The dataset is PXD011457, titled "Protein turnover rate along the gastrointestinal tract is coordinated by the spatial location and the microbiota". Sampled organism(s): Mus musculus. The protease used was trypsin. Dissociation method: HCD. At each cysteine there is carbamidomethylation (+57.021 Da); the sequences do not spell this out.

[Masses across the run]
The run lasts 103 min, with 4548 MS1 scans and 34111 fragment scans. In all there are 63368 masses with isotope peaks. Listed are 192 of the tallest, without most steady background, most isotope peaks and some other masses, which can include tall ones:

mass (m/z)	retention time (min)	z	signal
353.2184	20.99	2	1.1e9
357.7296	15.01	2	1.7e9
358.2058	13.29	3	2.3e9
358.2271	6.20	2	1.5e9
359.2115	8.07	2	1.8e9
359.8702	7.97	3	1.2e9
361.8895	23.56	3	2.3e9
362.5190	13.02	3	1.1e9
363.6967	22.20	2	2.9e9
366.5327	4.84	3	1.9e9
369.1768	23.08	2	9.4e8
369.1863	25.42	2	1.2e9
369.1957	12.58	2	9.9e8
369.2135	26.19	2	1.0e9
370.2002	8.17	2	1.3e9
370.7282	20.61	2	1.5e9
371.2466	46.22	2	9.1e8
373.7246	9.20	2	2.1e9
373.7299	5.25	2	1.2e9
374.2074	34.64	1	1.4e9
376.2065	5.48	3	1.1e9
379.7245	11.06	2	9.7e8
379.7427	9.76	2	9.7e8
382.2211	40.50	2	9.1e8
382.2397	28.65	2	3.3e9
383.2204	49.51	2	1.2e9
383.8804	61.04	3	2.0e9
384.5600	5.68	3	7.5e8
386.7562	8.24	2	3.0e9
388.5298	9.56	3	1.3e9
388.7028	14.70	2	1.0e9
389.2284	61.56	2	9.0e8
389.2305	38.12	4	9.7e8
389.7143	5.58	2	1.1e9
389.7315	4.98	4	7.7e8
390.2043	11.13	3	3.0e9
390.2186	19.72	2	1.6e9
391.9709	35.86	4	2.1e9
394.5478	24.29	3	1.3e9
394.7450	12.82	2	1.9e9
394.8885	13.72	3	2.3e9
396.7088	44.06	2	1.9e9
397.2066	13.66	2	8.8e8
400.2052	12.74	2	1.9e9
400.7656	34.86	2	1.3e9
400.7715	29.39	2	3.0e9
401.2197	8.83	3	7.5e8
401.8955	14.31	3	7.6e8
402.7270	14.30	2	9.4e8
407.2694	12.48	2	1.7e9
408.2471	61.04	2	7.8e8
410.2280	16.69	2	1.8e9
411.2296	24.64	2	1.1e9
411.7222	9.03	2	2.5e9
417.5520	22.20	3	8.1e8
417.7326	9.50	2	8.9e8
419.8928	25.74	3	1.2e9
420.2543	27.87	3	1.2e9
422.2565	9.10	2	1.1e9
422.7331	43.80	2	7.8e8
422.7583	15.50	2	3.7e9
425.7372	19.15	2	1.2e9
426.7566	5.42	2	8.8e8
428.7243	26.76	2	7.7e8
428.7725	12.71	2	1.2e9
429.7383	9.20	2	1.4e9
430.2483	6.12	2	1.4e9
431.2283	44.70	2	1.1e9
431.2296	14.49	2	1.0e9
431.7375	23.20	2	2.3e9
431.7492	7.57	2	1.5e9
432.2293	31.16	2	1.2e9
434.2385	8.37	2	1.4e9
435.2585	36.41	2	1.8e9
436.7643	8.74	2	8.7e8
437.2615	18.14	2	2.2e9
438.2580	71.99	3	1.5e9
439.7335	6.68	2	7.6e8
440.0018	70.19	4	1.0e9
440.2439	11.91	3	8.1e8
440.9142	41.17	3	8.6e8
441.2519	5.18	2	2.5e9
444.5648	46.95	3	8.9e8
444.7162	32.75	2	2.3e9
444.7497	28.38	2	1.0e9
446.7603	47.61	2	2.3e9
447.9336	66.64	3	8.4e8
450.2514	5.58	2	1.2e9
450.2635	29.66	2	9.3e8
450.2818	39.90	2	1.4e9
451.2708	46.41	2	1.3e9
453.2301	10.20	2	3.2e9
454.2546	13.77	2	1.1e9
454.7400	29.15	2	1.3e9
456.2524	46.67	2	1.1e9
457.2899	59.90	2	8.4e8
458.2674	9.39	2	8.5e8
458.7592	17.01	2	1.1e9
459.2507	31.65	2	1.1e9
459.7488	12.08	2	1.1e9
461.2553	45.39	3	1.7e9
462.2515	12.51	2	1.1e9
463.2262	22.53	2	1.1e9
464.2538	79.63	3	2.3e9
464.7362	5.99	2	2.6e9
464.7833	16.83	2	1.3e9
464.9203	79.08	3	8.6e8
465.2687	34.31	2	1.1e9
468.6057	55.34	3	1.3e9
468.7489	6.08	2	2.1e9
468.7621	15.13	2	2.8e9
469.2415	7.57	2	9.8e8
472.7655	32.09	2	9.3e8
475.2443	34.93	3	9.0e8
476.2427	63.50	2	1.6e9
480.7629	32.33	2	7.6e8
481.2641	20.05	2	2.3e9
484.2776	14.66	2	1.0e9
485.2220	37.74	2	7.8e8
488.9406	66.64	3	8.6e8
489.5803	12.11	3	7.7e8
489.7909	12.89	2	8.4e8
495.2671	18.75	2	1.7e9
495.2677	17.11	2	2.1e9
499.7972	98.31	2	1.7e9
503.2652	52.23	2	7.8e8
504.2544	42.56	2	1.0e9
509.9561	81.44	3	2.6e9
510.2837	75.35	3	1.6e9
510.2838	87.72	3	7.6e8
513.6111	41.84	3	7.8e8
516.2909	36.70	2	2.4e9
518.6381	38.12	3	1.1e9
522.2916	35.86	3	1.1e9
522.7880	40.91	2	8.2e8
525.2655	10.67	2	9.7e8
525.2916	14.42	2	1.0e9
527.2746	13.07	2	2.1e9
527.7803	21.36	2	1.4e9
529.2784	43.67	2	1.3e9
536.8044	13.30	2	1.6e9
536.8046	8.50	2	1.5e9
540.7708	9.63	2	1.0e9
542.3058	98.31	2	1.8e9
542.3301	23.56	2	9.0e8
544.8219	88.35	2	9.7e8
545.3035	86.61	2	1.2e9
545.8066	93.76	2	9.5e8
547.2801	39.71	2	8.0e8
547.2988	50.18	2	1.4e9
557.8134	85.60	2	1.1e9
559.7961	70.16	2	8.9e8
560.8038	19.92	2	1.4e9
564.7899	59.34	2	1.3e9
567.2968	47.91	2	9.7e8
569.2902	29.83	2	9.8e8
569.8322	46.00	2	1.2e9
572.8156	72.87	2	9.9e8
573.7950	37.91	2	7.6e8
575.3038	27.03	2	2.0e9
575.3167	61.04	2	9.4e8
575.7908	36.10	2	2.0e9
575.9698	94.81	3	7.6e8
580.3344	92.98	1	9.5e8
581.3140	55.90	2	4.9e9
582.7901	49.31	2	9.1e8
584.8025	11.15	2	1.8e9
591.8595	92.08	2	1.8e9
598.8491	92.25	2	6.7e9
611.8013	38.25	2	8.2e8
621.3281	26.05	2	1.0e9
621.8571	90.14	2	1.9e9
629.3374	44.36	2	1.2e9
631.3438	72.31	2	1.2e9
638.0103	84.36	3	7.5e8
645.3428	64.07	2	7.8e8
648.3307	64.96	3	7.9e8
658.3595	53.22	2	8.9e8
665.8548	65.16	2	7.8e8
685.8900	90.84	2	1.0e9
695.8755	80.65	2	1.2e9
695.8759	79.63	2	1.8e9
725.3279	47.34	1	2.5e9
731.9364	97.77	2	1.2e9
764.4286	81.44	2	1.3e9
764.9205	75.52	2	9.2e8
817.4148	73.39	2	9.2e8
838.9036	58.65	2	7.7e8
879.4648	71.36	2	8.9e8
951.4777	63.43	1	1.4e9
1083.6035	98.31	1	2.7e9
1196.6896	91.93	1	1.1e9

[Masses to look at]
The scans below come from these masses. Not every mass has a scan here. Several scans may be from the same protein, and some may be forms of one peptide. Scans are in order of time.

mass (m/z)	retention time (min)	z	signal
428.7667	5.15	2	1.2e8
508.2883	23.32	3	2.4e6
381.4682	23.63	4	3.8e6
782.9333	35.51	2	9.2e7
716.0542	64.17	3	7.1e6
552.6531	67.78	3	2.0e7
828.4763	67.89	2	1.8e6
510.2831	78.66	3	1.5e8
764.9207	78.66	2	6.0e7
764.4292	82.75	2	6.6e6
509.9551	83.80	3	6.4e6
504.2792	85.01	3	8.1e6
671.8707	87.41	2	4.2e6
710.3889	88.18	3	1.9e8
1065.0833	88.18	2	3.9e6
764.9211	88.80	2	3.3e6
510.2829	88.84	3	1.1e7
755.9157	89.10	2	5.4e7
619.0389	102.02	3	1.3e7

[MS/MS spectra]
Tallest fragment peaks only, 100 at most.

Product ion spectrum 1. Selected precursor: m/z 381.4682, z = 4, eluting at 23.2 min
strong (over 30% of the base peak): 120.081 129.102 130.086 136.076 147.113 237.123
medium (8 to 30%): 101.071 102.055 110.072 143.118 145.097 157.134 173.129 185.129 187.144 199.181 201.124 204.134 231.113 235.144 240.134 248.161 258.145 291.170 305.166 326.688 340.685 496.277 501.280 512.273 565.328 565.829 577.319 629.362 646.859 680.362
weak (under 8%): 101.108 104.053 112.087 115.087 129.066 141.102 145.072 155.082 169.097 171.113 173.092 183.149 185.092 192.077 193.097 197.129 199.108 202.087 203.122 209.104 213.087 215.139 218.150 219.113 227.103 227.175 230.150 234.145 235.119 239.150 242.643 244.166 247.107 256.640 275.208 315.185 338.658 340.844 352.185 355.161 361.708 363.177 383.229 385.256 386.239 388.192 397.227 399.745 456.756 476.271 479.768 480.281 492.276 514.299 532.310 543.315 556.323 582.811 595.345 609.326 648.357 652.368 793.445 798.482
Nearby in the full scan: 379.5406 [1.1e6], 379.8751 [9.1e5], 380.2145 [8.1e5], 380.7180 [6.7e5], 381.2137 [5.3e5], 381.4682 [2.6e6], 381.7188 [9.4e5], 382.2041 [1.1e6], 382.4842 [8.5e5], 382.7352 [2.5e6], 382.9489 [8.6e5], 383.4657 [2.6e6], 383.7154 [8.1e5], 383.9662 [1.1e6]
Candidate: AHRFPALTPEQKK
P(correct): 0.99
From: Fructose-bisphosphate aldolase B (Aldob, Q91Y97)
Annotation:
101.071 → immonium Q
101.108 → immonium K
102.055 → immonium E
110.072 → immonium H
112.087 → immonium R-NH3
120.081 → immonium F
129.102 → y1-H2O
130.086 → y1-NH3
147.113 → y1
209.104 → b2
256.640 → b4²⁺
258.145 → y4-NH3²⁺
275.208 → y2
305.166 → b5²⁺
315.185 → y5²⁺
340.685 → b6²⁺
355.161 → internal PEQ
383.229 → internal PALT
385.256 → y3-H2O
386.239 → y3-NH3
397.227 → b7²⁺
480.281 → internal PALTP
496.277 → b9²⁺
512.273 → b4
514.299 → y4-H2O
532.310 → y4
609.326 → b5
629.362 → y5
652.368 → a6
680.362 → b6
793.445 → b7

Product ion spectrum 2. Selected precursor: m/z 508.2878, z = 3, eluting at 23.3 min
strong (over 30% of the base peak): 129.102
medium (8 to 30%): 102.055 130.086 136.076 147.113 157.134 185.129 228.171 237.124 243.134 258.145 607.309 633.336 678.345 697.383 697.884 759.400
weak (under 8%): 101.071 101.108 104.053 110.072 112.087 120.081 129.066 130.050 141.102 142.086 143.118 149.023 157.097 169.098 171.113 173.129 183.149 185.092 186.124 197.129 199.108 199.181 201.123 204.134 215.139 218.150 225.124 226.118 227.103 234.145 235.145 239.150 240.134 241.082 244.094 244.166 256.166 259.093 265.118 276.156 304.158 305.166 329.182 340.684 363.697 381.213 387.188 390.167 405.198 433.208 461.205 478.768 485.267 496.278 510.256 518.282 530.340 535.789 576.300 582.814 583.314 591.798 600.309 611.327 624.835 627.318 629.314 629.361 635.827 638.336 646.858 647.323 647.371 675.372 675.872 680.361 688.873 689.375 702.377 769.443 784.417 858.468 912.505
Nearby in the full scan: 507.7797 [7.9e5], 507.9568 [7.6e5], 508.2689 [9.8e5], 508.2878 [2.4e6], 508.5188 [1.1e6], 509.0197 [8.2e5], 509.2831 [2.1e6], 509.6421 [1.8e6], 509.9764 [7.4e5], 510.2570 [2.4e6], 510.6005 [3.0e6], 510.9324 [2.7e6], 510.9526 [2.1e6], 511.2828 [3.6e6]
The same neutral mass as scan 1, in a different charge state and at about the same time. Shared peaks include that scan's b5²⁺, b6, b6²⁺, b9²⁺, y1 and y5.
Candidate: AHRFPALTPEQKK
P(correct): 0.90
From: Fructose-bisphosphate aldolase B (Aldob, Q91Y97)
Annotation:
101.071 → immonium Q
101.108 → immonium K
102.055 → immonium E
110.072 → immonium H
112.087 → immonium R-NH3
120.081 → immonium F
129.102 → y1-H2O
130.086 → y1-NH3
147.113 → y1
258.145 → y4-NH3²⁺
305.166 → b5²⁺
340.684 → b6²⁺
496.278 → b9²⁺
629.361 → y5
680.361 → b6
688.873 → b12²⁺
689.375 → b12²⁺+i

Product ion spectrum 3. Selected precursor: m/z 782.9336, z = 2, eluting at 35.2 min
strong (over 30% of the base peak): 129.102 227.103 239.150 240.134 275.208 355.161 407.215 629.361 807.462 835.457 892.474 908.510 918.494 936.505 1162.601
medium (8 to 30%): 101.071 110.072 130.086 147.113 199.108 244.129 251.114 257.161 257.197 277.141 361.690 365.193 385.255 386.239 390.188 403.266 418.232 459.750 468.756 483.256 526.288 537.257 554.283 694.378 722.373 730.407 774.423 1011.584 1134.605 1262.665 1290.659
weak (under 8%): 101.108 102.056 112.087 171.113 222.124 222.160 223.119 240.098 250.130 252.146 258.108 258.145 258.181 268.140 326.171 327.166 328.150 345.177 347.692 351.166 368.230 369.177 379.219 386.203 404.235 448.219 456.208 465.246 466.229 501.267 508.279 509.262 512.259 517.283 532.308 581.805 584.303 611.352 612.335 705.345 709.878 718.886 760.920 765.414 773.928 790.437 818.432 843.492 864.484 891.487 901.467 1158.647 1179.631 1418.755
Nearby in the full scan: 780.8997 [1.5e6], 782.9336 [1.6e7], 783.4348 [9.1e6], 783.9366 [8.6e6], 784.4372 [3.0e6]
Against scan 1, this peptide measures about 42.01 Da heavier. The peaks in common include scan 1's y1, y2, y4 and y5. Shifted by that mass, divided by the ion's charge: scan 1's b2 to 251.114, b4 to 554.283, b6 to 722.373, b6²⁺ to 361.690, b7 to 835.457.
Candidate: [Acetyl]-AHRFPALTPEQKK
P(correct): 0.99
From: Fructose-bisphosphate aldolase B (Aldob, Q91Y97)
Annotation:
101.071 → immonium Q
101.108 → immonium K
102.056 → immonium E
110.072 → immonium H
112.087 → immonium R-NH3
129.102 → y1-H2O
130.086 → y1-NH3
147.113 → y1
171.113 → internal TP-CO
199.108 → internal TP
223.119 → a2
227.103 → internal PE
240.098 → internal EQ-H2O
251.114 → b2
257.161 → internal QK
257.197 → y2-H2O
258.108 → internal EQ
258.181 → y2-NH3
275.208 → y2
328.150 → internal TPE
355.161 → internal PEQ
361.690 → b6²⁺
379.219 → a3
385.255 → y3-H2O
386.203 → internal EQK
386.239 → y3-NH3
390.188 → b3-NH3
403.266 → y3
407.215 → b3
418.232 → b7²⁺
456.208 → internal TPEQ
459.750 → b8-H2O²⁺
468.756 → b8²⁺
483.256 → internal PEQK
508.279 → b9-H2O²⁺
517.283 → b9²⁺
526.288 → a4
532.308 → y4
537.257 → b4-NH3
554.283 → b4
581.805 → b10²⁺
611.352 → y5-H2O
612.335 → y5-NH3
629.361 → y5
694.378 → a6
705.345 → b6-NH3
709.878 → b12²⁺
722.373 → b6
730.407 → y6
773.928 → prec-H2O²⁺
774.423 → prec-NH3²⁺
807.462 → a7
818.432 → b7-NH3
835.457 → b7
843.492 → y7
908.510 → a8
918.494 → b8-H2O
936.505 → b8
1011.584 → y9
1134.605 → a10
1158.647 → y10
1162.601 → b10
1262.665 → a11
1290.659 → b11
1418.755 → b12

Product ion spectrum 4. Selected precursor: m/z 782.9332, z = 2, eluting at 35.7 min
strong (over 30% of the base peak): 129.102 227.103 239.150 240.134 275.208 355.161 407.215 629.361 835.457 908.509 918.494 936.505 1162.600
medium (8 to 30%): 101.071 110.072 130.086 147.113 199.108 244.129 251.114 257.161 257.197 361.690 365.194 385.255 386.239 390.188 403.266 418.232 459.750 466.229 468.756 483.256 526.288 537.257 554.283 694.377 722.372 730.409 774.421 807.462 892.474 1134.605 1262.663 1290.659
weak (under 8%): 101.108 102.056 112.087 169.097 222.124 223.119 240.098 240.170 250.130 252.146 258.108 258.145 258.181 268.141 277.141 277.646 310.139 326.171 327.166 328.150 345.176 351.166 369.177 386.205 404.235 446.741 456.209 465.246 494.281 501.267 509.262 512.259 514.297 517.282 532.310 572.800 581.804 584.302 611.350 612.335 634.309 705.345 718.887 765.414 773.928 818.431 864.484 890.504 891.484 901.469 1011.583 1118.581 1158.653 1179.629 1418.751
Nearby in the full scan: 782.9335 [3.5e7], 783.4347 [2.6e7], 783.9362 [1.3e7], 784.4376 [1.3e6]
Same precursor as scan 3. Recurring here: that scan's y1, y2, y3, y4, y5, y6, y9 and y10.
Candidate: [Acetyl]-AHRFPALTPEQKK
P(correct): 0.99
From: Fructose-bisphosphate aldolase B (Aldob, Q91Y97)
Annotation:
101.071 → immonium Q
101.108 → immonium K
102.056 → immonium E
110.072 → immonium H
112.087 → immonium R-NH3
129.102 → y1-H2O
130.086 → y1-NH3
147.113 → y1
169.097 → internal PA
199.108 → internal TP
223.119 → a2
227.103 → internal PE
240.098 → internal EQ-H2O
251.114 → b2
257.161 → internal QK
257.197 → y2-H2O
258.108 → internal EQ
258.181 → y2-NH3
275.208 → y2
310.139 → internal TPE-H2O
328.150 → internal TPE
355.161 → internal PEQ
361.690 → b6²⁺
385.255 → y3-H2O
386.205 → internal EQK
386.239 → y3-NH3
390.188 → b3-NH3
403.266 → y3
407.215 → b3
418.232 → b7²⁺
456.209 → internal TPEQ
459.750 → b8-H2O²⁺
468.756 → b8²⁺
483.256 → internal PEQK
514.297 → y4-H2O
517.282 → b9²⁺
526.288 → a4
532.310 → y4
537.257 → b4-NH3
554.283 → b4
572.800 → b10-H2O²⁺
581.804 → b10²⁺
611.350 → y5-H2O
612.335 → y5-NH3
629.361 → y5
634.309 → b5-NH3
694.377 → a6
705.345 → b6-NH3
722.372 → b6
730.409 → y6
773.928 → prec-H2O²⁺
774.421 → prec-NH3²⁺
807.462 → a7
818.431 → b7-NH3
835.457 → b7
908.509 → a8
918.494 → b8-H2O
936.505 → b8
1011.583 → y9
1134.605 → a10
1158.653 → y10
1162.600 → b10
1262.663 → a11
1290.659 → b11
1418.751 → b12

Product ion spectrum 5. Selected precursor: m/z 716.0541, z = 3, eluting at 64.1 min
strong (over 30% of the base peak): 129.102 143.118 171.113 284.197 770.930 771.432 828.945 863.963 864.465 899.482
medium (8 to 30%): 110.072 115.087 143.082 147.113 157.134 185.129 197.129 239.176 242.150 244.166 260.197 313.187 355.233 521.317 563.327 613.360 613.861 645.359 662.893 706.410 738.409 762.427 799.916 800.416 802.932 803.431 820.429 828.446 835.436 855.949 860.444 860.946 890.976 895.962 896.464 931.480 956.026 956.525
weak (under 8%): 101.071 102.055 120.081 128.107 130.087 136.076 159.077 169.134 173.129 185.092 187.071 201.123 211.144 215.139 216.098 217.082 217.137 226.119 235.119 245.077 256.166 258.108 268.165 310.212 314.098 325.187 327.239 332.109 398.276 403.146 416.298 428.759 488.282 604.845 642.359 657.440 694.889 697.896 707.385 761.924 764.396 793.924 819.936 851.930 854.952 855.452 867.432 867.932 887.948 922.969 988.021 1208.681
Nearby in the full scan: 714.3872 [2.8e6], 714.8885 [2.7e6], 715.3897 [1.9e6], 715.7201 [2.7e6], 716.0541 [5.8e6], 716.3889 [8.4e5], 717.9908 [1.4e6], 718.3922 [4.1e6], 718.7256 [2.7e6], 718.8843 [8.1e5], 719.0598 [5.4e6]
Candidate: GILAADESVGTM[Oxidation]GNRLQRIK picked at isotope +1
P(correct): 0.99
From: Fructose-bisphosphate aldolase B (Aldob, Q91Y97)
Annotation:
101.071 → immonium Q
102.055 → immonium E
129.102 → y1-H2O
130.087 → y1-NH3
143.118 → a2
147.113 → y1
171.113 → b2
256.166 → internal LAA
258.108 → internal AAD
260.197 → y2
284.197 → b3
314.098 → internal DES-H2O
327.239 → a4
332.109 → internal DES
355.233 → b4
403.146 → internal ADES
416.298 → y3
613.360 → y11-CH4SO²⁺
613.861 → y11-CH4SO²⁺+i
645.359 → y11²⁺
657.440 → y5
662.893 → y12-CH4SO²⁺
694.889 → y12²⁺
706.410 → y13-CH4SO²⁺
738.409 → y13²⁺
770.930 → y14-CH4SO²⁺
771.432 → y14-CH4SO²⁺+i
793.924 → y14-H2O²⁺
802.932 → y14²⁺
803.431 → y14²⁺+i
828.446 → y15-CH4SO²⁺
828.945 → y15-CH4SO²⁺+i
851.930 → y15-NH3²⁺
860.444 → y15²⁺
860.946 → y15²⁺+i
863.963 → y16-CH4SO²⁺
864.465 → y16-CH4SO²⁺+i
895.962 → y16²⁺
896.464 → y16²⁺+i
899.482 → y17-CH4SO²⁺
922.969 → y17-NH3²⁺
931.480 → y17²⁺
956.026 → y18-CH4SO²⁺
956.525 → y18-CH4SO²⁺+i
988.021 → y18²⁺

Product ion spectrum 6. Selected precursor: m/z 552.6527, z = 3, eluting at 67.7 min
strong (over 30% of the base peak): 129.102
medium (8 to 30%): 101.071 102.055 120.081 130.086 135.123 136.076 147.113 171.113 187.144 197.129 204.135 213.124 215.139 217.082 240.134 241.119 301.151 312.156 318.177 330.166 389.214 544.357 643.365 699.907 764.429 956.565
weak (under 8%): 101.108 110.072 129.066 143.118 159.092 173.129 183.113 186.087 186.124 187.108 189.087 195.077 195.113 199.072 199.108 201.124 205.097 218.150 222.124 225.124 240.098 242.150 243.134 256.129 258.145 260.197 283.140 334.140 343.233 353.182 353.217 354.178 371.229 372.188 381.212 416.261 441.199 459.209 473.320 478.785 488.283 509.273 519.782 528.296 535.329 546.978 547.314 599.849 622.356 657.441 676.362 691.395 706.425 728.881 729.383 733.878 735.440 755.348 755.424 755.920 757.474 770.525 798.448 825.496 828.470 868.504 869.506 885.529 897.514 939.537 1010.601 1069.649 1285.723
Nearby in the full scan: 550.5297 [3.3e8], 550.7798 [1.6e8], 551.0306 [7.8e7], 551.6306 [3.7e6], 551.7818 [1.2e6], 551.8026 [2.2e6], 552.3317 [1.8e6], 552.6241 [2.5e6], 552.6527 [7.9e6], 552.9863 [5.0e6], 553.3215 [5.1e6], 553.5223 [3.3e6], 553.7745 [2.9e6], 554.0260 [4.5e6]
Candidate: KELSEIAQRIVANGK
P(correct): 0.99
From: Fructose-bisphosphate aldolase B (Aldob, Q91Y97)
Annotation:
101.071 → immonium Q
101.108 → a1
102.055 → immonium E
129.102 → y1-H2O
130.086 → y1-NH3
147.113 → y1
186.124 → y2-H2O
187.108 → y2-NH3
195.113 → y4²⁺
204.135 → y2
240.134 → b2-H2O
241.119 → b2-NH3
258.145 → b2
301.151 → y3-NH3
312.156 → internal ELS-H2O
318.177 → y3
330.166 → internal ELS
343.233 → a3
353.217 → b3-H2O
371.229 → b3
372.188 → y4-NH3
389.214 → y4
459.209 → internal ELSE
478.785 → y9²⁺
488.283 → y5
519.782 → b9-NH3²⁺
528.296 → b9²⁺
535.329 → y10²⁺
546.978 → prec-NH3³⁺
547.314 → prec-NH3³⁺+i
599.849 → y11²⁺
643.365 → y12²⁺
691.395 → y13-NH3²⁺
699.907 → y13²⁺
755.424 → b14²⁺
755.920 → y14-NH3²⁺
757.474 → y7
764.429 → y14²⁺
868.504 → y8-NH3
869.506 → y8-NH3+i
885.529 → y8
939.537 → y9-NH3
956.565 → y9
1069.649 → y10
1285.723 → y12

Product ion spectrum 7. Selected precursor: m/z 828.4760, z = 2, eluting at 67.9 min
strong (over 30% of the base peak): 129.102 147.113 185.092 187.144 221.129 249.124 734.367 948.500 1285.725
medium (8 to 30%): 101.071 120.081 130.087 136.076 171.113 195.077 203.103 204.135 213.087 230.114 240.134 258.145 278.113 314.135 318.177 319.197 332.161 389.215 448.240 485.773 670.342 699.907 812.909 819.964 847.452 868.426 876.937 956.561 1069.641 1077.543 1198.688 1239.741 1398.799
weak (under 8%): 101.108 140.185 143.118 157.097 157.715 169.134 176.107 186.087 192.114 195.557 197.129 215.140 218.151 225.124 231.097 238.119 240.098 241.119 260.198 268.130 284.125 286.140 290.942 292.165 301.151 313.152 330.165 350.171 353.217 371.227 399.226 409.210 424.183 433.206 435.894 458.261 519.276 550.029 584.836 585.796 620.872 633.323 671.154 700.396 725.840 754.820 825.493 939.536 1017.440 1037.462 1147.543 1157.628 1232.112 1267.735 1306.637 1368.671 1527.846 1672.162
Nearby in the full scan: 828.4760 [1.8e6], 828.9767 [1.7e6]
The same neutral mass as scan 6, at another charge and at about the same time. Shared peaks include scan 6's y1, y2, y3, y4, y9, y10, y12 and y13²⁺.
Candidate: KELSEIAQRIVANGK
P(correct): 0.99
From: Fructose-bisphosphate aldolase B (Aldob, Q91Y97)
Annotation:
101.071 → immonium Q
101.108 → a1
129.102 → y1-H2O
130.087 → y1-NH3
147.113 → y1
204.135 → y2
240.134 → b2-H2O
241.119 → b2-NH3
258.145 → b2
301.151 → y3-NH3
318.177 → y3
330.165 → internal ELS
353.217 → b3-H2O
371.227 → b3
389.215 → y4
458.261 → b4
584.836 → b10²⁺
699.907 → y13²⁺
700.396 → b6
819.964 → prec-NH3²⁺
939.536 → y9-NH3
956.561 → y9
1069.641 → y10
1198.688 → y11
1239.741 → a11
1267.735 → b11
1285.725 → y12
1398.799 → y13
1527.846 → y14

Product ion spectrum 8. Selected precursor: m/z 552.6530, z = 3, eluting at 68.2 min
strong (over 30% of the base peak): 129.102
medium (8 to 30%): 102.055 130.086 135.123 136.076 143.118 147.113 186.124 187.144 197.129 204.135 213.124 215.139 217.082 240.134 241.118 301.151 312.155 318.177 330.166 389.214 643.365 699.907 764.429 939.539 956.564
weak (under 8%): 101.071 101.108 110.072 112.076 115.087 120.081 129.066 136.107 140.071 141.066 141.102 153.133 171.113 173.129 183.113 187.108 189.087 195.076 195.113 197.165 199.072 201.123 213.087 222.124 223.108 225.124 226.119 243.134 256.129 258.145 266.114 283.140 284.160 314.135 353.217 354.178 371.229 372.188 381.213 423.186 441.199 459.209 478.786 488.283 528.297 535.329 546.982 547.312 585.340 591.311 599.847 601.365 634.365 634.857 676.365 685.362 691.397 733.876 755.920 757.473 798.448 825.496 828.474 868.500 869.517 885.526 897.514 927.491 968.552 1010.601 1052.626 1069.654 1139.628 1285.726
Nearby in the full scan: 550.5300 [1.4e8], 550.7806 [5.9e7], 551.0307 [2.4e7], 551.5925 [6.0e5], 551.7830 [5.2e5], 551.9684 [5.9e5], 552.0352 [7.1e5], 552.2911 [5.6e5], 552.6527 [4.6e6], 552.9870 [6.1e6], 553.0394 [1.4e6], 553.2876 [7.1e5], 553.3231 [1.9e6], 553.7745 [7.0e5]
The same neutral mass as scan 7, in a different charge state and at about the same time. Shared peaks include that scan's y1, y2, y3, y4, y9, y10, y12 and y13²⁺.
Candidate: KELSEIAQRIVANGK
P(correct): 0.99
From: Fructose-bisphosphate aldolase B (Aldob, Q91Y97)
Annotation:
101.071 → immonium Q
101.108 → a1
102.055 → immonium E
129.102 → y1-H2O
130.086 → y1-NH3
147.113 → y1
186.124 → y2-H2O
187.108 → y2-NH3
195.113 → y4²⁺
204.135 → y2
240.134 → b2-H2O
241.118 → b2-NH3
258.145 → b2
301.151 → y3-NH3
312.155 → internal ELS-H2O
318.177 → y3
330.166 → internal ELS
353.217 → b3-H2O
371.229 → b3
372.188 → y4-NH3
389.214 → y4
459.209 → internal ELSE
478.786 → y9²⁺
488.283 → y5
528.297 → b9²⁺
535.329 → y10²⁺
546.982 → prec-NH3³⁺
547.312 → prec-NH3³⁺+i
599.847 → y11²⁺
601.365 → y6
634.857 → y12-NH3²⁺
643.365 → y12²⁺
691.397 → y13-NH3²⁺
699.907 → y13²⁺
755.920 → y14-NH3²⁺
757.473 → y7
764.429 → y14²⁺
828.474 → prec²⁺
868.500 → y8-NH3
885.526 → y8
939.539 → y9-NH3
956.564 → y9
1052.626 → y10-NH3
1069.654 → y10
1285.726 → y12

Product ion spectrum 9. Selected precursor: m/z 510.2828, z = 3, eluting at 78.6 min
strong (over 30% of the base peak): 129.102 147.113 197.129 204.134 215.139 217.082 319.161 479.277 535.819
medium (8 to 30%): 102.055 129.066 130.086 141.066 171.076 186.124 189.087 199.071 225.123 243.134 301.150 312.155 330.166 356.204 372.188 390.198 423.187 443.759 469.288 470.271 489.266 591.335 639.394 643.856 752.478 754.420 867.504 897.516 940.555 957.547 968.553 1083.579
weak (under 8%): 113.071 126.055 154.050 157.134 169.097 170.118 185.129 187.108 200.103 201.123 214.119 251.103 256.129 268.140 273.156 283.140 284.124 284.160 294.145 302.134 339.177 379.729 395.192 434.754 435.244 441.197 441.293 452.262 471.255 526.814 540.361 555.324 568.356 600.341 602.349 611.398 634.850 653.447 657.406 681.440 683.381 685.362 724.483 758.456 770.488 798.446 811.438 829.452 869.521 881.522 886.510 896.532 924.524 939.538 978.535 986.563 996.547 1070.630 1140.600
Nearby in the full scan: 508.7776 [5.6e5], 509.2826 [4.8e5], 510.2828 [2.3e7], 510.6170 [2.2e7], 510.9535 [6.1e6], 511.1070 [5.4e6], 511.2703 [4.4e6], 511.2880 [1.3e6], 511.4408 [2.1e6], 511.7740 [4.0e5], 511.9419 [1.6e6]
Candidate: ELSEIAQRIVAN[Deamidated]GK
P(correct): 0.99
From: Fructose-bisphosphate aldolase B (Aldob, Q91Y97)
Annotation:
102.055 → a1
129.102 → y1-H2O
130.086 → y1-NH3
147.113 → y1
157.134 → internal IA-CO
185.129 → internal IA
186.124 → y2-H2O
187.108 → y2-NH3
189.087 → internal SE-CO
199.071 → internal SE-H2O
200.103 → internal AQ
201.123 → internal LS
204.134 → y2
215.139 → a2
217.082 → internal SE
225.123 → b2-H2O
243.134 → b2
301.150 → y3-H2O
302.134 → y3-NH3
312.155 → b3-H2O
319.161 → y3
330.166 → b3
356.204 → internal AQR
372.188 → y4-H2O
379.729 → y7²⁺
390.198 → y4
435.244 → y8-NH3²⁺
441.197 → b4-H2O
443.759 → y8²⁺
469.288 → internal IAQR
479.277 → y9²⁺
489.266 → y5
535.819 → y10²⁺
591.335 → y11-H2O²⁺
600.341 → y11²⁺
602.349 → y6
634.850 → y12-H2O²⁺
643.856 → y12²⁺
758.456 → y7
886.510 → y8
957.547 → y9
1070.630 → y10

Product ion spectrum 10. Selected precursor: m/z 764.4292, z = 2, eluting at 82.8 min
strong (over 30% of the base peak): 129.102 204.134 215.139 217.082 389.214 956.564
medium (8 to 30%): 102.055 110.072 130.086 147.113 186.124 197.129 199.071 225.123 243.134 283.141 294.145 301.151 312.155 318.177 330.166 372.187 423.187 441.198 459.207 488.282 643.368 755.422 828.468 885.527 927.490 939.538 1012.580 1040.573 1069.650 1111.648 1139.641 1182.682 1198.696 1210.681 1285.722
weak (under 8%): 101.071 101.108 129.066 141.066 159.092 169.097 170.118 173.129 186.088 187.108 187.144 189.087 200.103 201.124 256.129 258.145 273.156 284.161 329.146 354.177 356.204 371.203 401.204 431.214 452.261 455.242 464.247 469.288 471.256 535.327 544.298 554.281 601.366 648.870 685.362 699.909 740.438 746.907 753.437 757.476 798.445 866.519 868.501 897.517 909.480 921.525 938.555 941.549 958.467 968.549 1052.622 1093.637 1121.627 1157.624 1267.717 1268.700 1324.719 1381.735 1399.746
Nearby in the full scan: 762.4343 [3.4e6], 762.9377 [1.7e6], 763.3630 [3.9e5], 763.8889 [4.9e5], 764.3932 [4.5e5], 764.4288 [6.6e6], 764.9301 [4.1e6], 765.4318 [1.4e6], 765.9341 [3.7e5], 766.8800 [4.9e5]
Relative to scan 9, the neutral mass is about 0.98 Da lighter. Shared peaks include that scan's b2, b3, y1 and y2. Shifted by that mass: scan 9's y3 to 318.177, y4 to 389.214, y5 to 488.282, y6 to 601.366, y8 to 885.527.
Candidate: ELSEIAQRIVANGK
P(correct): 0.99
From: Fructose-bisphosphate aldolase B (Aldob, Q91Y97)
Annotation:
101.071 → immonium Q
101.108 → immonium K
102.055 → a1
129.102 → y1-H2O
130.086 → y1-NH3
147.113 → y1
173.129 → internal LS-CO
186.088 → internal AN
186.124 → y2-H2O
187.108 → y2-NH3
189.087 → internal SE-CO
199.071 → internal SE-H2O
200.103 → internal AQ
201.124 → internal LS
204.134 → y2
215.139 → a2
217.082 → internal SE
225.123 → b2-H2O
243.134 → b2
301.151 → y3-NH3
312.155 → b3-H2O
318.177 → y3
330.166 → b3
356.204 → internal AQR
371.203 → y4-H2O
372.187 → y4-NH3
389.214 → y4
401.204 → internal SEIA
431.214 → a4
441.198 → b4-H2O
455.242 → b8-H2O²⁺
459.207 → b4
464.247 → b8²⁺
469.288 → internal IAQR
471.256 → y5-NH3
488.282 → y5
535.327 → y10²⁺
554.281 → b5-H2O
601.366 → y6
643.368 → y12²⁺
699.909 → y13²⁺
740.438 → y7-NH3
755.422 → prec-H2O²⁺
868.501 → y8-NH3
885.527 → y8
909.480 → b8-H2O
927.490 → b8
939.538 → y9-NH3
956.564 → y9
1012.580 → a9
1040.573 → b9
1052.622 → y10-NH3
1069.650 → y10
1111.648 → a10
1121.627 → b10-H2O
1139.641 → b10
1182.682 → a11
1198.696 → y11
1210.681 → b11
1267.717 → y12-H2O
1268.700 → y12-NH3
1285.722 → y12
1324.719 → b12
1381.735 → b13

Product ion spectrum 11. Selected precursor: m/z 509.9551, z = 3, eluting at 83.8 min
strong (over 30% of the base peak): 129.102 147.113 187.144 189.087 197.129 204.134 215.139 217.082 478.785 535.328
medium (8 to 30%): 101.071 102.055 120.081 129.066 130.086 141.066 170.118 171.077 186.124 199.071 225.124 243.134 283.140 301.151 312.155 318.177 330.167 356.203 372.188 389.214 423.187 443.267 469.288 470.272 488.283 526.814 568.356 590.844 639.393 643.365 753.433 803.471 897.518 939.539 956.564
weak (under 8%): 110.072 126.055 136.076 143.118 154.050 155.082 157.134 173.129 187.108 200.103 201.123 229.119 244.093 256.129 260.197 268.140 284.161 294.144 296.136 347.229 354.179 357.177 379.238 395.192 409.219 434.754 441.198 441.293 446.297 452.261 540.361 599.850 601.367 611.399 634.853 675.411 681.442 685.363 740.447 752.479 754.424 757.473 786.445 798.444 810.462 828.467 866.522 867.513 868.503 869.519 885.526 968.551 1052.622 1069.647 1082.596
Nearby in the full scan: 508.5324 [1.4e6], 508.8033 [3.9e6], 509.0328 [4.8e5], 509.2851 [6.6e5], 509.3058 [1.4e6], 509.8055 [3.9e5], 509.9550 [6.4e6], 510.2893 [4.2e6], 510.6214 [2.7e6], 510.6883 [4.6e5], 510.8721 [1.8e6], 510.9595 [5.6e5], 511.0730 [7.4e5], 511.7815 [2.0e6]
Same neutral mass as scan 10, at another charge. Recurring here: that scan's y4, y5, y6, y8, y9, y10, y10²⁺ and y12²⁺.
Candidate: ELSEIAQRIVANGK
P(correct): 0.99
From: Fructose-bisphosphate aldolase B (Aldob, Q91Y97)
Annotation:
101.071 → immonium Q
102.055 → a1
129.102 → y1-H2O
130.086 → y1-NH3
147.113 → y1
173.129 → internal LS-CO
186.124 → y2-H2O
187.108 → y2-NH3
189.087 → internal SE-CO
199.071 → internal SE-H2O
200.103 → internal AQ
201.123 → internal LS
204.134 → y2
215.139 → a2
217.082 → internal SE
225.124 → b2-H2O
243.134 → b2
301.151 → y3-NH3
312.155 → b3-H2O
318.177 → y3
330.167 → b3
356.203 → internal AQR
372.188 → y4-NH3
379.238 → y7²⁺
389.214 → y4
434.754 → y8-NH3²⁺
441.198 → b4-H2O
443.267 → y8²⁺
469.288 → internal IAQR
470.272 → y9-NH3²⁺
478.785 → y9²⁺
488.283 → y5
526.814 → y10-NH3²⁺
535.328 → y10²⁺
590.844 → y11-H2O²⁺
599.850 → y11²⁺
601.367 → y6
634.853 → y12-NH3²⁺
643.365 → y12²⁺
740.447 → y7-NH3
757.473 → y7
868.503 → y8-NH3
885.526 → y8
939.539 → y9-NH3
956.564 → y9
1052.622 → y10-NH3
1069.647 → y10

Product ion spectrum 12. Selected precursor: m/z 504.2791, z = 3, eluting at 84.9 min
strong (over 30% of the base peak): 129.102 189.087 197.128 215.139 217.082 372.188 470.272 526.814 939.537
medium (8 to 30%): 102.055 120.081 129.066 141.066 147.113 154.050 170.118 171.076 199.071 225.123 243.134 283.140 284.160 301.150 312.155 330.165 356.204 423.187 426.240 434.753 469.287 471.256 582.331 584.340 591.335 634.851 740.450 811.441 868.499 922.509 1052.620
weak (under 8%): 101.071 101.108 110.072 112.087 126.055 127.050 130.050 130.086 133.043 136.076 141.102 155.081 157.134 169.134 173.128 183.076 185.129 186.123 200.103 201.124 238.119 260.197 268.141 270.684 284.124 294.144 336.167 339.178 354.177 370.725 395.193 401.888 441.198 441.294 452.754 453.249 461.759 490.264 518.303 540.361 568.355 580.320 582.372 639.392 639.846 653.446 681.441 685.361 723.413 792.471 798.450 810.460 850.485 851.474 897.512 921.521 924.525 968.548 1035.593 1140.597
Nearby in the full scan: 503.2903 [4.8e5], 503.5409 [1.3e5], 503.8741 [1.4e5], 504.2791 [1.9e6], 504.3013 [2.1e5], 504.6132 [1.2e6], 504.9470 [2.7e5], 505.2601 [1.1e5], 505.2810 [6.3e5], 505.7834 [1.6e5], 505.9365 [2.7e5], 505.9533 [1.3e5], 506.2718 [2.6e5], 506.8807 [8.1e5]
Against scan 11, this peptide measures about 17.03 Da lighter. Shared peaks include scan 11's b2, b3 and y1. Shifted by that mass, divided by the ion's charge: scan 11's y3 to 301.150, y4 to 372.188, y5 to 471.256, y6 to 584.340, y7²⁺ to 370.725.
Candidate: ELSEIAQRIVAN[Ammonia-loss]GK
P(correct): 0.75
From: Fructose-bisphosphate aldolase B (Aldob, Q91Y97), if the peptide is right
Annotation:
101.071 → immonium Q
101.108 → immonium K
102.055 → a1
112.087 → immonium R-NH3
129.102 → y1-H2O
130.086 → y1-NH3
147.113 → y1
157.134 → internal IA-CO
173.128 → internal LS-CO
185.129 → internal IA
186.123 → y2-H2O
189.087 → internal SE-CO
199.071 → internal SE-H2O
200.103 → internal AQ
201.124 → internal LS
215.139 → a2
217.082 → internal SE
225.123 → b2-H2O
243.134 → b2
283.140 → y3-H2O
284.124 → y3-NH3
284.160 → y6-NH3²⁺
301.150 → y3
312.155 → b3-H2O
330.165 → b3
354.177 → y4-H2O
356.204 → internal AQR
370.725 → y7²⁺
372.188 → y4
426.240 → y8-NH3²⁺
434.753 → y8²⁺
441.198 → b4-H2O
461.759 → y9-NH3²⁺
469.287 → internal IAQR
470.272 → y9²⁺
471.256 → y5
518.303 → y10-NH3²⁺
526.814 → y10²⁺
582.331 → y11-H2O²⁺
584.340 → y6
591.335 → y11²⁺
634.851 → y12²⁺
723.413 → y7-NH3
851.474 → y8-NH3
868.499 → y8
922.509 → y9-NH3
939.537 → y9
1035.593 → y10-NH3
1052.620 → y10

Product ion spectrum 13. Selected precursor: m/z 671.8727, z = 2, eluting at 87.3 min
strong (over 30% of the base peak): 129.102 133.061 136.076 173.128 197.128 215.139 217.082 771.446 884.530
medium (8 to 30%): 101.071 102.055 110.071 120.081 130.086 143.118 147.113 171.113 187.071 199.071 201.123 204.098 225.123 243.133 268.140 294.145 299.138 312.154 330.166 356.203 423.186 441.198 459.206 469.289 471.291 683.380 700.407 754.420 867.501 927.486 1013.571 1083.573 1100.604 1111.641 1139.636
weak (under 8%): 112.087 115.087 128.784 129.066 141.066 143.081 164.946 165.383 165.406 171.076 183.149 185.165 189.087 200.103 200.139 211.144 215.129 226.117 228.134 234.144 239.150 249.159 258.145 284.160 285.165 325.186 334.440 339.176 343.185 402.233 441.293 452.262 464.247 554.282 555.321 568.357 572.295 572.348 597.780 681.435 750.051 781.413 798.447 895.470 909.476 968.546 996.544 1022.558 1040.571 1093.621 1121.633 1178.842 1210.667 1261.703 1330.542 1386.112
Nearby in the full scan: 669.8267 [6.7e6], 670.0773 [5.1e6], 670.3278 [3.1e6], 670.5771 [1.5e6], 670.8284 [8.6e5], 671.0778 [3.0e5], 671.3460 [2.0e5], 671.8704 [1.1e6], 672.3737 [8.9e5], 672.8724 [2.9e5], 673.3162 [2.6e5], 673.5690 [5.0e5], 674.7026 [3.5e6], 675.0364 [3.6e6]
Against scan 11, this peptide measures about 185.11 Da lighter. Recurring here: scan 11's b2 and b3. Moved by the same mass: that scan's y3 to 133.061 (y1 here), y4 to 204.098 (y2 here), y7 to 572.348 (y5 here), y8 to 700.407 (y6 here), y9 to 771.446 (y7 here).
Candidate: ELSEIAQRIVAN
P(correct): 0.99
From: Fructose-bisphosphate aldolase B (Aldob, Q91Y97)
Annotation:
101.071 → immonium Q
102.055 → a1
112.087 → immonium R-NH3
133.061 → y1
143.118 → internal VA-CO
171.113 → internal VA
173.128 → internal LS-CO
187.071 → y2-NH3
189.087 → internal SE-CO
199.071 → internal SE-H2O
200.103 → internal AQ
201.123 → internal LS
204.098 → y2
215.139 → a2
217.082 → internal SE
225.123 → b2-H2O
243.133 → b2
285.165 → internal QR
312.154 → b3-H2O
330.166 → b3
356.203 → internal AQR
441.198 → b4-H2O
459.206 → b4
464.247 → b8²⁺
469.289 → internal IAQR
554.282 → b5-H2O
555.321 → y5-NH3
572.295 → b5
572.348 → y5
683.380 → y6-NH3
700.407 → y6
754.420 → y7-NH3
771.446 → y7
867.501 → y8-NH3
884.530 → y8
909.476 → b8-H2O
927.486 → b8
996.544 → y9-NH3
1013.571 → y9
1022.558 → b9-H2O
1040.571 → b9
1083.573 → y10-NH3
1100.604 → y10
1111.641 → a10
1121.633 → b10-H2O
1139.636 → b10
1210.667 → b11

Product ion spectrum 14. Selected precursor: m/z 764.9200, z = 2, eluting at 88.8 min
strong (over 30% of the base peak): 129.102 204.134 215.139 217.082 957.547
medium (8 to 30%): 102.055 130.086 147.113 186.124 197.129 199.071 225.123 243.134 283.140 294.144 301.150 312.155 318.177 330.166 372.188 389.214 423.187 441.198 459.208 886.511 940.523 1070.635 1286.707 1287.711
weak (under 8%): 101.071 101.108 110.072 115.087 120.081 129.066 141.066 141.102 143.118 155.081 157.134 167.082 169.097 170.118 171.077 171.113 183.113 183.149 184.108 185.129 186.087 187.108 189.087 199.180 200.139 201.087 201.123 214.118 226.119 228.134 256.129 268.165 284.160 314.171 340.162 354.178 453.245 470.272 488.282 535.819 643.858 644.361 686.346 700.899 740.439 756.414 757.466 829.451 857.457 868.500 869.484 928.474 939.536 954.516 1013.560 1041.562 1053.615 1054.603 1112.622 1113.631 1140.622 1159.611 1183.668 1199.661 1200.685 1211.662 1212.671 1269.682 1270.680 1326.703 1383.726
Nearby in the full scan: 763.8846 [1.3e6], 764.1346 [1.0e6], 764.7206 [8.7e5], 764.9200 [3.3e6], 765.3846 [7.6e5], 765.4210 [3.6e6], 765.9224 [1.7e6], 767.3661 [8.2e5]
Same neutral mass as scan 9, in a different charge state, but 10 min later. A modification may sit on another residue here, which would move the fragments between the two sites. Shared peaks include scan 9's b3, y1, y2, y8, y9, y10, y10²⁺ and y12²⁺.
Candidate: ELSEIAQ[Deamidated]RIVANGK
P(correct): 0.99
From: Fructose-bisphosphate aldolase B (Aldob, Q91Y97)
Annotation:
101.108 → immonium K
102.055 → a1
129.102 → y1-H2O
130.086 → y1-NH3
143.118 → internal VA-CO
147.113 → y1
157.134 → internal IA-CO
171.113 → internal VA
183.113 → internal LS-H2O
185.129 → internal IA
186.087 → internal AN
186.124 → y2-H2O
187.108 → y2-NH3
189.087 → internal SE-CO
199.071 → internal SE-H2O
201.087 → internal AQ[Deamidated]
201.123 → internal LS
204.134 → y2
215.139 → a2
217.082 → internal SE
225.123 → b2-H2O
243.134 → b2
301.150 → y3-NH3
312.155 → b3-H2O
314.171 → internal EIA
318.177 → y3
330.166 → b3
372.188 → y4-NH3
389.214 → y4
441.198 → b4-H2O
459.208 → b4
470.272 → internal IAQ[Deamidated]R
488.282 → y5
535.819 → y10²⁺
643.858 → y12²⁺
644.361 → y12²⁺+i
740.439 → y7-NH3
756.414 → prec-NH3²⁺
757.466 → y7
869.484 → y8-NH3
886.511 → y8
928.474 → b8
940.523 → y9-NH3
957.547 → y9
1013.560 → a9
1041.562 → b9
1070.635 → y10
1140.622 → b10
1183.668 → a11
1211.662 → b11
1212.671 → b11+i
1269.682 → y12-NH3
1270.680 → y12-NH3+i
1286.707 → y12
1287.711 → y12+i

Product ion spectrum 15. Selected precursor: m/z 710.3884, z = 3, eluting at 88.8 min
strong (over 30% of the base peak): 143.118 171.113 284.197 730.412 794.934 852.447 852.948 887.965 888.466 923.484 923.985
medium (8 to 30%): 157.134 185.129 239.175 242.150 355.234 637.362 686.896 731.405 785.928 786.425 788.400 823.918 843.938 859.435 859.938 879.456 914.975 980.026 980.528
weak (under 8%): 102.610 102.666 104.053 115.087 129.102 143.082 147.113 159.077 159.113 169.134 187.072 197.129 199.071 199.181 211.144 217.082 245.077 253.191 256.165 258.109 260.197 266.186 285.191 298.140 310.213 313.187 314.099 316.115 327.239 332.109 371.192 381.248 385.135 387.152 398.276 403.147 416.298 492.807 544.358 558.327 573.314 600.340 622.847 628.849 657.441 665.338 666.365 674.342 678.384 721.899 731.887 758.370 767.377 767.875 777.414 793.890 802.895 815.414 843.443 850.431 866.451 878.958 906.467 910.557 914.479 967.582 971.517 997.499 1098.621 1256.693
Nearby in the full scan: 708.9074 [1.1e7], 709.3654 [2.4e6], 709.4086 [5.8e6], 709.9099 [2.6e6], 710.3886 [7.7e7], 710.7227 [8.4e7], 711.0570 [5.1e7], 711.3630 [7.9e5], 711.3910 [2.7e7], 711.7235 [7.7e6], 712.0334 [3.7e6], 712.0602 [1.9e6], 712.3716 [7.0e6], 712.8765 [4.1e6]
Candidate: GILAADESVGTMGNRLQRIK
P(correct): 0.99
From: Fructose-bisphosphate aldolase B (Aldob, Q91Y97)
Annotation:
104.053 → immonium M
115.087 → internal AA-CO
129.102 → y1-H2O
143.082 → internal AA
143.118 → a2
147.113 → y1
157.134 → internal LA-CO
159.077 → internal GT
171.113 → b2
185.129 → internal LA
187.072 → internal AD
199.071 → internal ES-H2O
217.082 → internal ES
242.150 → internal LQ
245.077 → internal DE
256.165 → internal LAA
258.109 → internal AAD
260.197 → y2
266.186 → b3-H2O
284.197 → b3
314.099 → internal DES-H2O
316.115 → internal ADE
327.239 → a4
332.109 → internal DES
355.234 → b4
371.192 → internal LAAD
387.152 → internal AADE
403.147 → internal ADES
416.298 → y3
492.807 → y8²⁺
544.358 → y4
558.327 → y9²⁺
600.340 → y10-NH3²⁺
628.849 → y11-NH3²⁺
637.362 → y11²⁺
657.441 → y5
678.384 → y12-NH3²⁺
686.896 → y12²⁺
721.899 → y13-NH3²⁺
730.412 → y13²⁺
785.928 → y14-H2O²⁺
786.425 → y14-NH3²⁺
794.934 → y14²⁺
843.443 → y15-H2O²⁺
843.938 → y15-NH3²⁺
852.447 → y15²⁺
852.948 → y15²⁺+i
878.958 → y16-H2O²⁺
879.456 → y16-NH3²⁺
887.965 → y16²⁺
888.466 → y16²⁺+i
910.557 → y7-NH3
914.479 → y17-H2O²⁺
914.975 → y17-NH3²⁺
923.484 → y17²⁺
923.985 → y17²⁺+i
967.582 → y8-NH3
971.517 → y18-NH3²⁺
980.026 → y18²⁺
980.528 → y18²⁺+i
1098.621 → y9-NH3
1256.693 → y11-NH3

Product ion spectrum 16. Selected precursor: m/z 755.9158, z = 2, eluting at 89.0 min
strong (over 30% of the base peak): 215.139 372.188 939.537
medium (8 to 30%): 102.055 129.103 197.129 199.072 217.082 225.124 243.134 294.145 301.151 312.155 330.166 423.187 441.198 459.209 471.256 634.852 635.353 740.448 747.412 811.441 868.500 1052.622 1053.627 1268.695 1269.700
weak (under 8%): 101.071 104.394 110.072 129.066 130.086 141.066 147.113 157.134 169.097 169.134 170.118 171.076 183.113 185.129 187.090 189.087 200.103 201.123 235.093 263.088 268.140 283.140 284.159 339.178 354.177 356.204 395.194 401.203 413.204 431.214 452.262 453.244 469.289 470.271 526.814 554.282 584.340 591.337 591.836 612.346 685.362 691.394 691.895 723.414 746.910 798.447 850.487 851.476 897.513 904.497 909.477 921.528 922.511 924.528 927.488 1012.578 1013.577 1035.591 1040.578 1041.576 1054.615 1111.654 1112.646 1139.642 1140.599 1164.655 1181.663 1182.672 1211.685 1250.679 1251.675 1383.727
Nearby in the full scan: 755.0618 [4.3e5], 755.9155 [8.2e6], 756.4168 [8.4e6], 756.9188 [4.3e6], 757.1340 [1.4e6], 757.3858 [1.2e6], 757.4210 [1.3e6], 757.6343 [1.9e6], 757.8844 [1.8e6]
Against scan 11, the neutral mass is about 17.03 Da lighter. Recurring here: that scan's b2, b3 and y1. Moved by the same mass: scan 11's y3 to 301.151, y4 to 372.188, y5 to 471.256, y6 to 584.340, y7 to 740.448.
Candidate: ELSEIAQRIVAN[Ammonia-loss]GK
P(correct): 0.65
From: Fructose-bisphosphate aldolase B (Aldob, Q91Y97), if the peptide is right
Annotation:
101.071 → immonium Q
102.055 → a1
129.103 → y1-H2O
130.086 → y1-NH3
147.113 → y1
157.134 → internal IA-CO
183.113 → internal LS-H2O
185.129 → internal IA
189.087 → internal SE-CO
199.072 → internal SE-H2O
200.103 → internal AQ
201.123 → internal LS
215.139 → a2
217.082 → internal SE
225.124 → b2-H2O
243.134 → b2
283.140 → y3-H2O
301.151 → y3
312.155 → b3-H2O
330.166 → b3
354.177 → y4-H2O
356.204 → internal AQR
372.188 → y4
401.203 → internal SEIA
431.214 → a4
441.198 → b4-H2O
459.209 → b4
469.289 → internal IAQR
470.271 → y9²⁺
471.256 → y5
526.814 → y10²⁺
554.282 → b5-H2O
584.340 → y6
591.337 → y11²⁺
591.836 → y11²⁺+i
634.852 → y12²⁺
635.353 → y12²⁺+i
691.394 → y13²⁺
691.895 → y13²⁺+i
723.414 → y7-NH3
740.448 → y7
746.910 → prec-H2O²⁺
747.412 → prec-H2O²⁺+i
851.476 → y8-NH3
868.500 → y8
909.477 → b8-H2O
922.511 → y9-NH3
927.488 → b8
939.537 → y9
1012.578 → a9
1013.577 → a9+i
1035.591 → y10-NH3
1040.578 → b9
1052.622 → y10
1053.627 → y10+i
1111.654 → a10
1139.642 → b10
1181.663 → y11
1182.672 → y11+i
1250.679 → y12-H2O
1251.675 → y12-NH3
1268.695 → y12
1269.700 → y12+i

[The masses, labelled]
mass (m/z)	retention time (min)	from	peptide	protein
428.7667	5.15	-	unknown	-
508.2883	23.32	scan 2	AHRFPALTPEQKK	Aldob
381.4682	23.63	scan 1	AHRFPALTPEQKK	Aldob
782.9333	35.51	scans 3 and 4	[Acetyl]-AHRFPALTPEQKK	Aldob
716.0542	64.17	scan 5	GILAADESVGTM[Oxidation]GNRLQRIK picked at isotope +1	Aldob
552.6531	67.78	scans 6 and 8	KELSEIAQRIVANGK	Aldob
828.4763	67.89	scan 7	KELSEIAQRIVANGK	Aldob
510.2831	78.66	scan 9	ELSEIAQRIVAN[Deamidated]GK	Aldob
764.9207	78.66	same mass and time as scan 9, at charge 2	ELSEIAQRIVAN[Deamidated]GK	Aldob
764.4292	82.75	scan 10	ELSEIAQRIVANGK	Aldob
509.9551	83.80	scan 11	ELSEIAQRIVANGK	Aldob
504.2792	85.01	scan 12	ELSEIAQRIVAN[Ammonia-loss]GK (uncertain)	Aldob, if the peptide is right
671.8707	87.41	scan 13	ELSEIAQRIVAN	Aldob
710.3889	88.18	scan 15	GILAADESVGTMGNRLQRIK	Aldob
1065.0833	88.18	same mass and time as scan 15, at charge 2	GILAADESVGTMGNRLQRIK	Aldob
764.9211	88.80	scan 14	ELSEIAQ[Deamidated]RIVANGK	Aldob
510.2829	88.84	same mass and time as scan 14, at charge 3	ELSEIAQ[Deamidated]RIVANGK	Aldob
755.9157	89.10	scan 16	ELSEIAQRIVAN[Ammonia-loss]GK (uncertain)	Aldob, if the peptide is right
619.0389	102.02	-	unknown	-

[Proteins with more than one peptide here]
- Scans 1, 2, 3, 4, 5, 6, 7, 8, 9, 10, 11, 13, 14 and 15: 5 peptides of Fructose-bisphosphate aldolase B (Aldob, Q91Y97). These scans cover residues 2-48 of its 364 residues. Scans 12 and 16 may belong here too.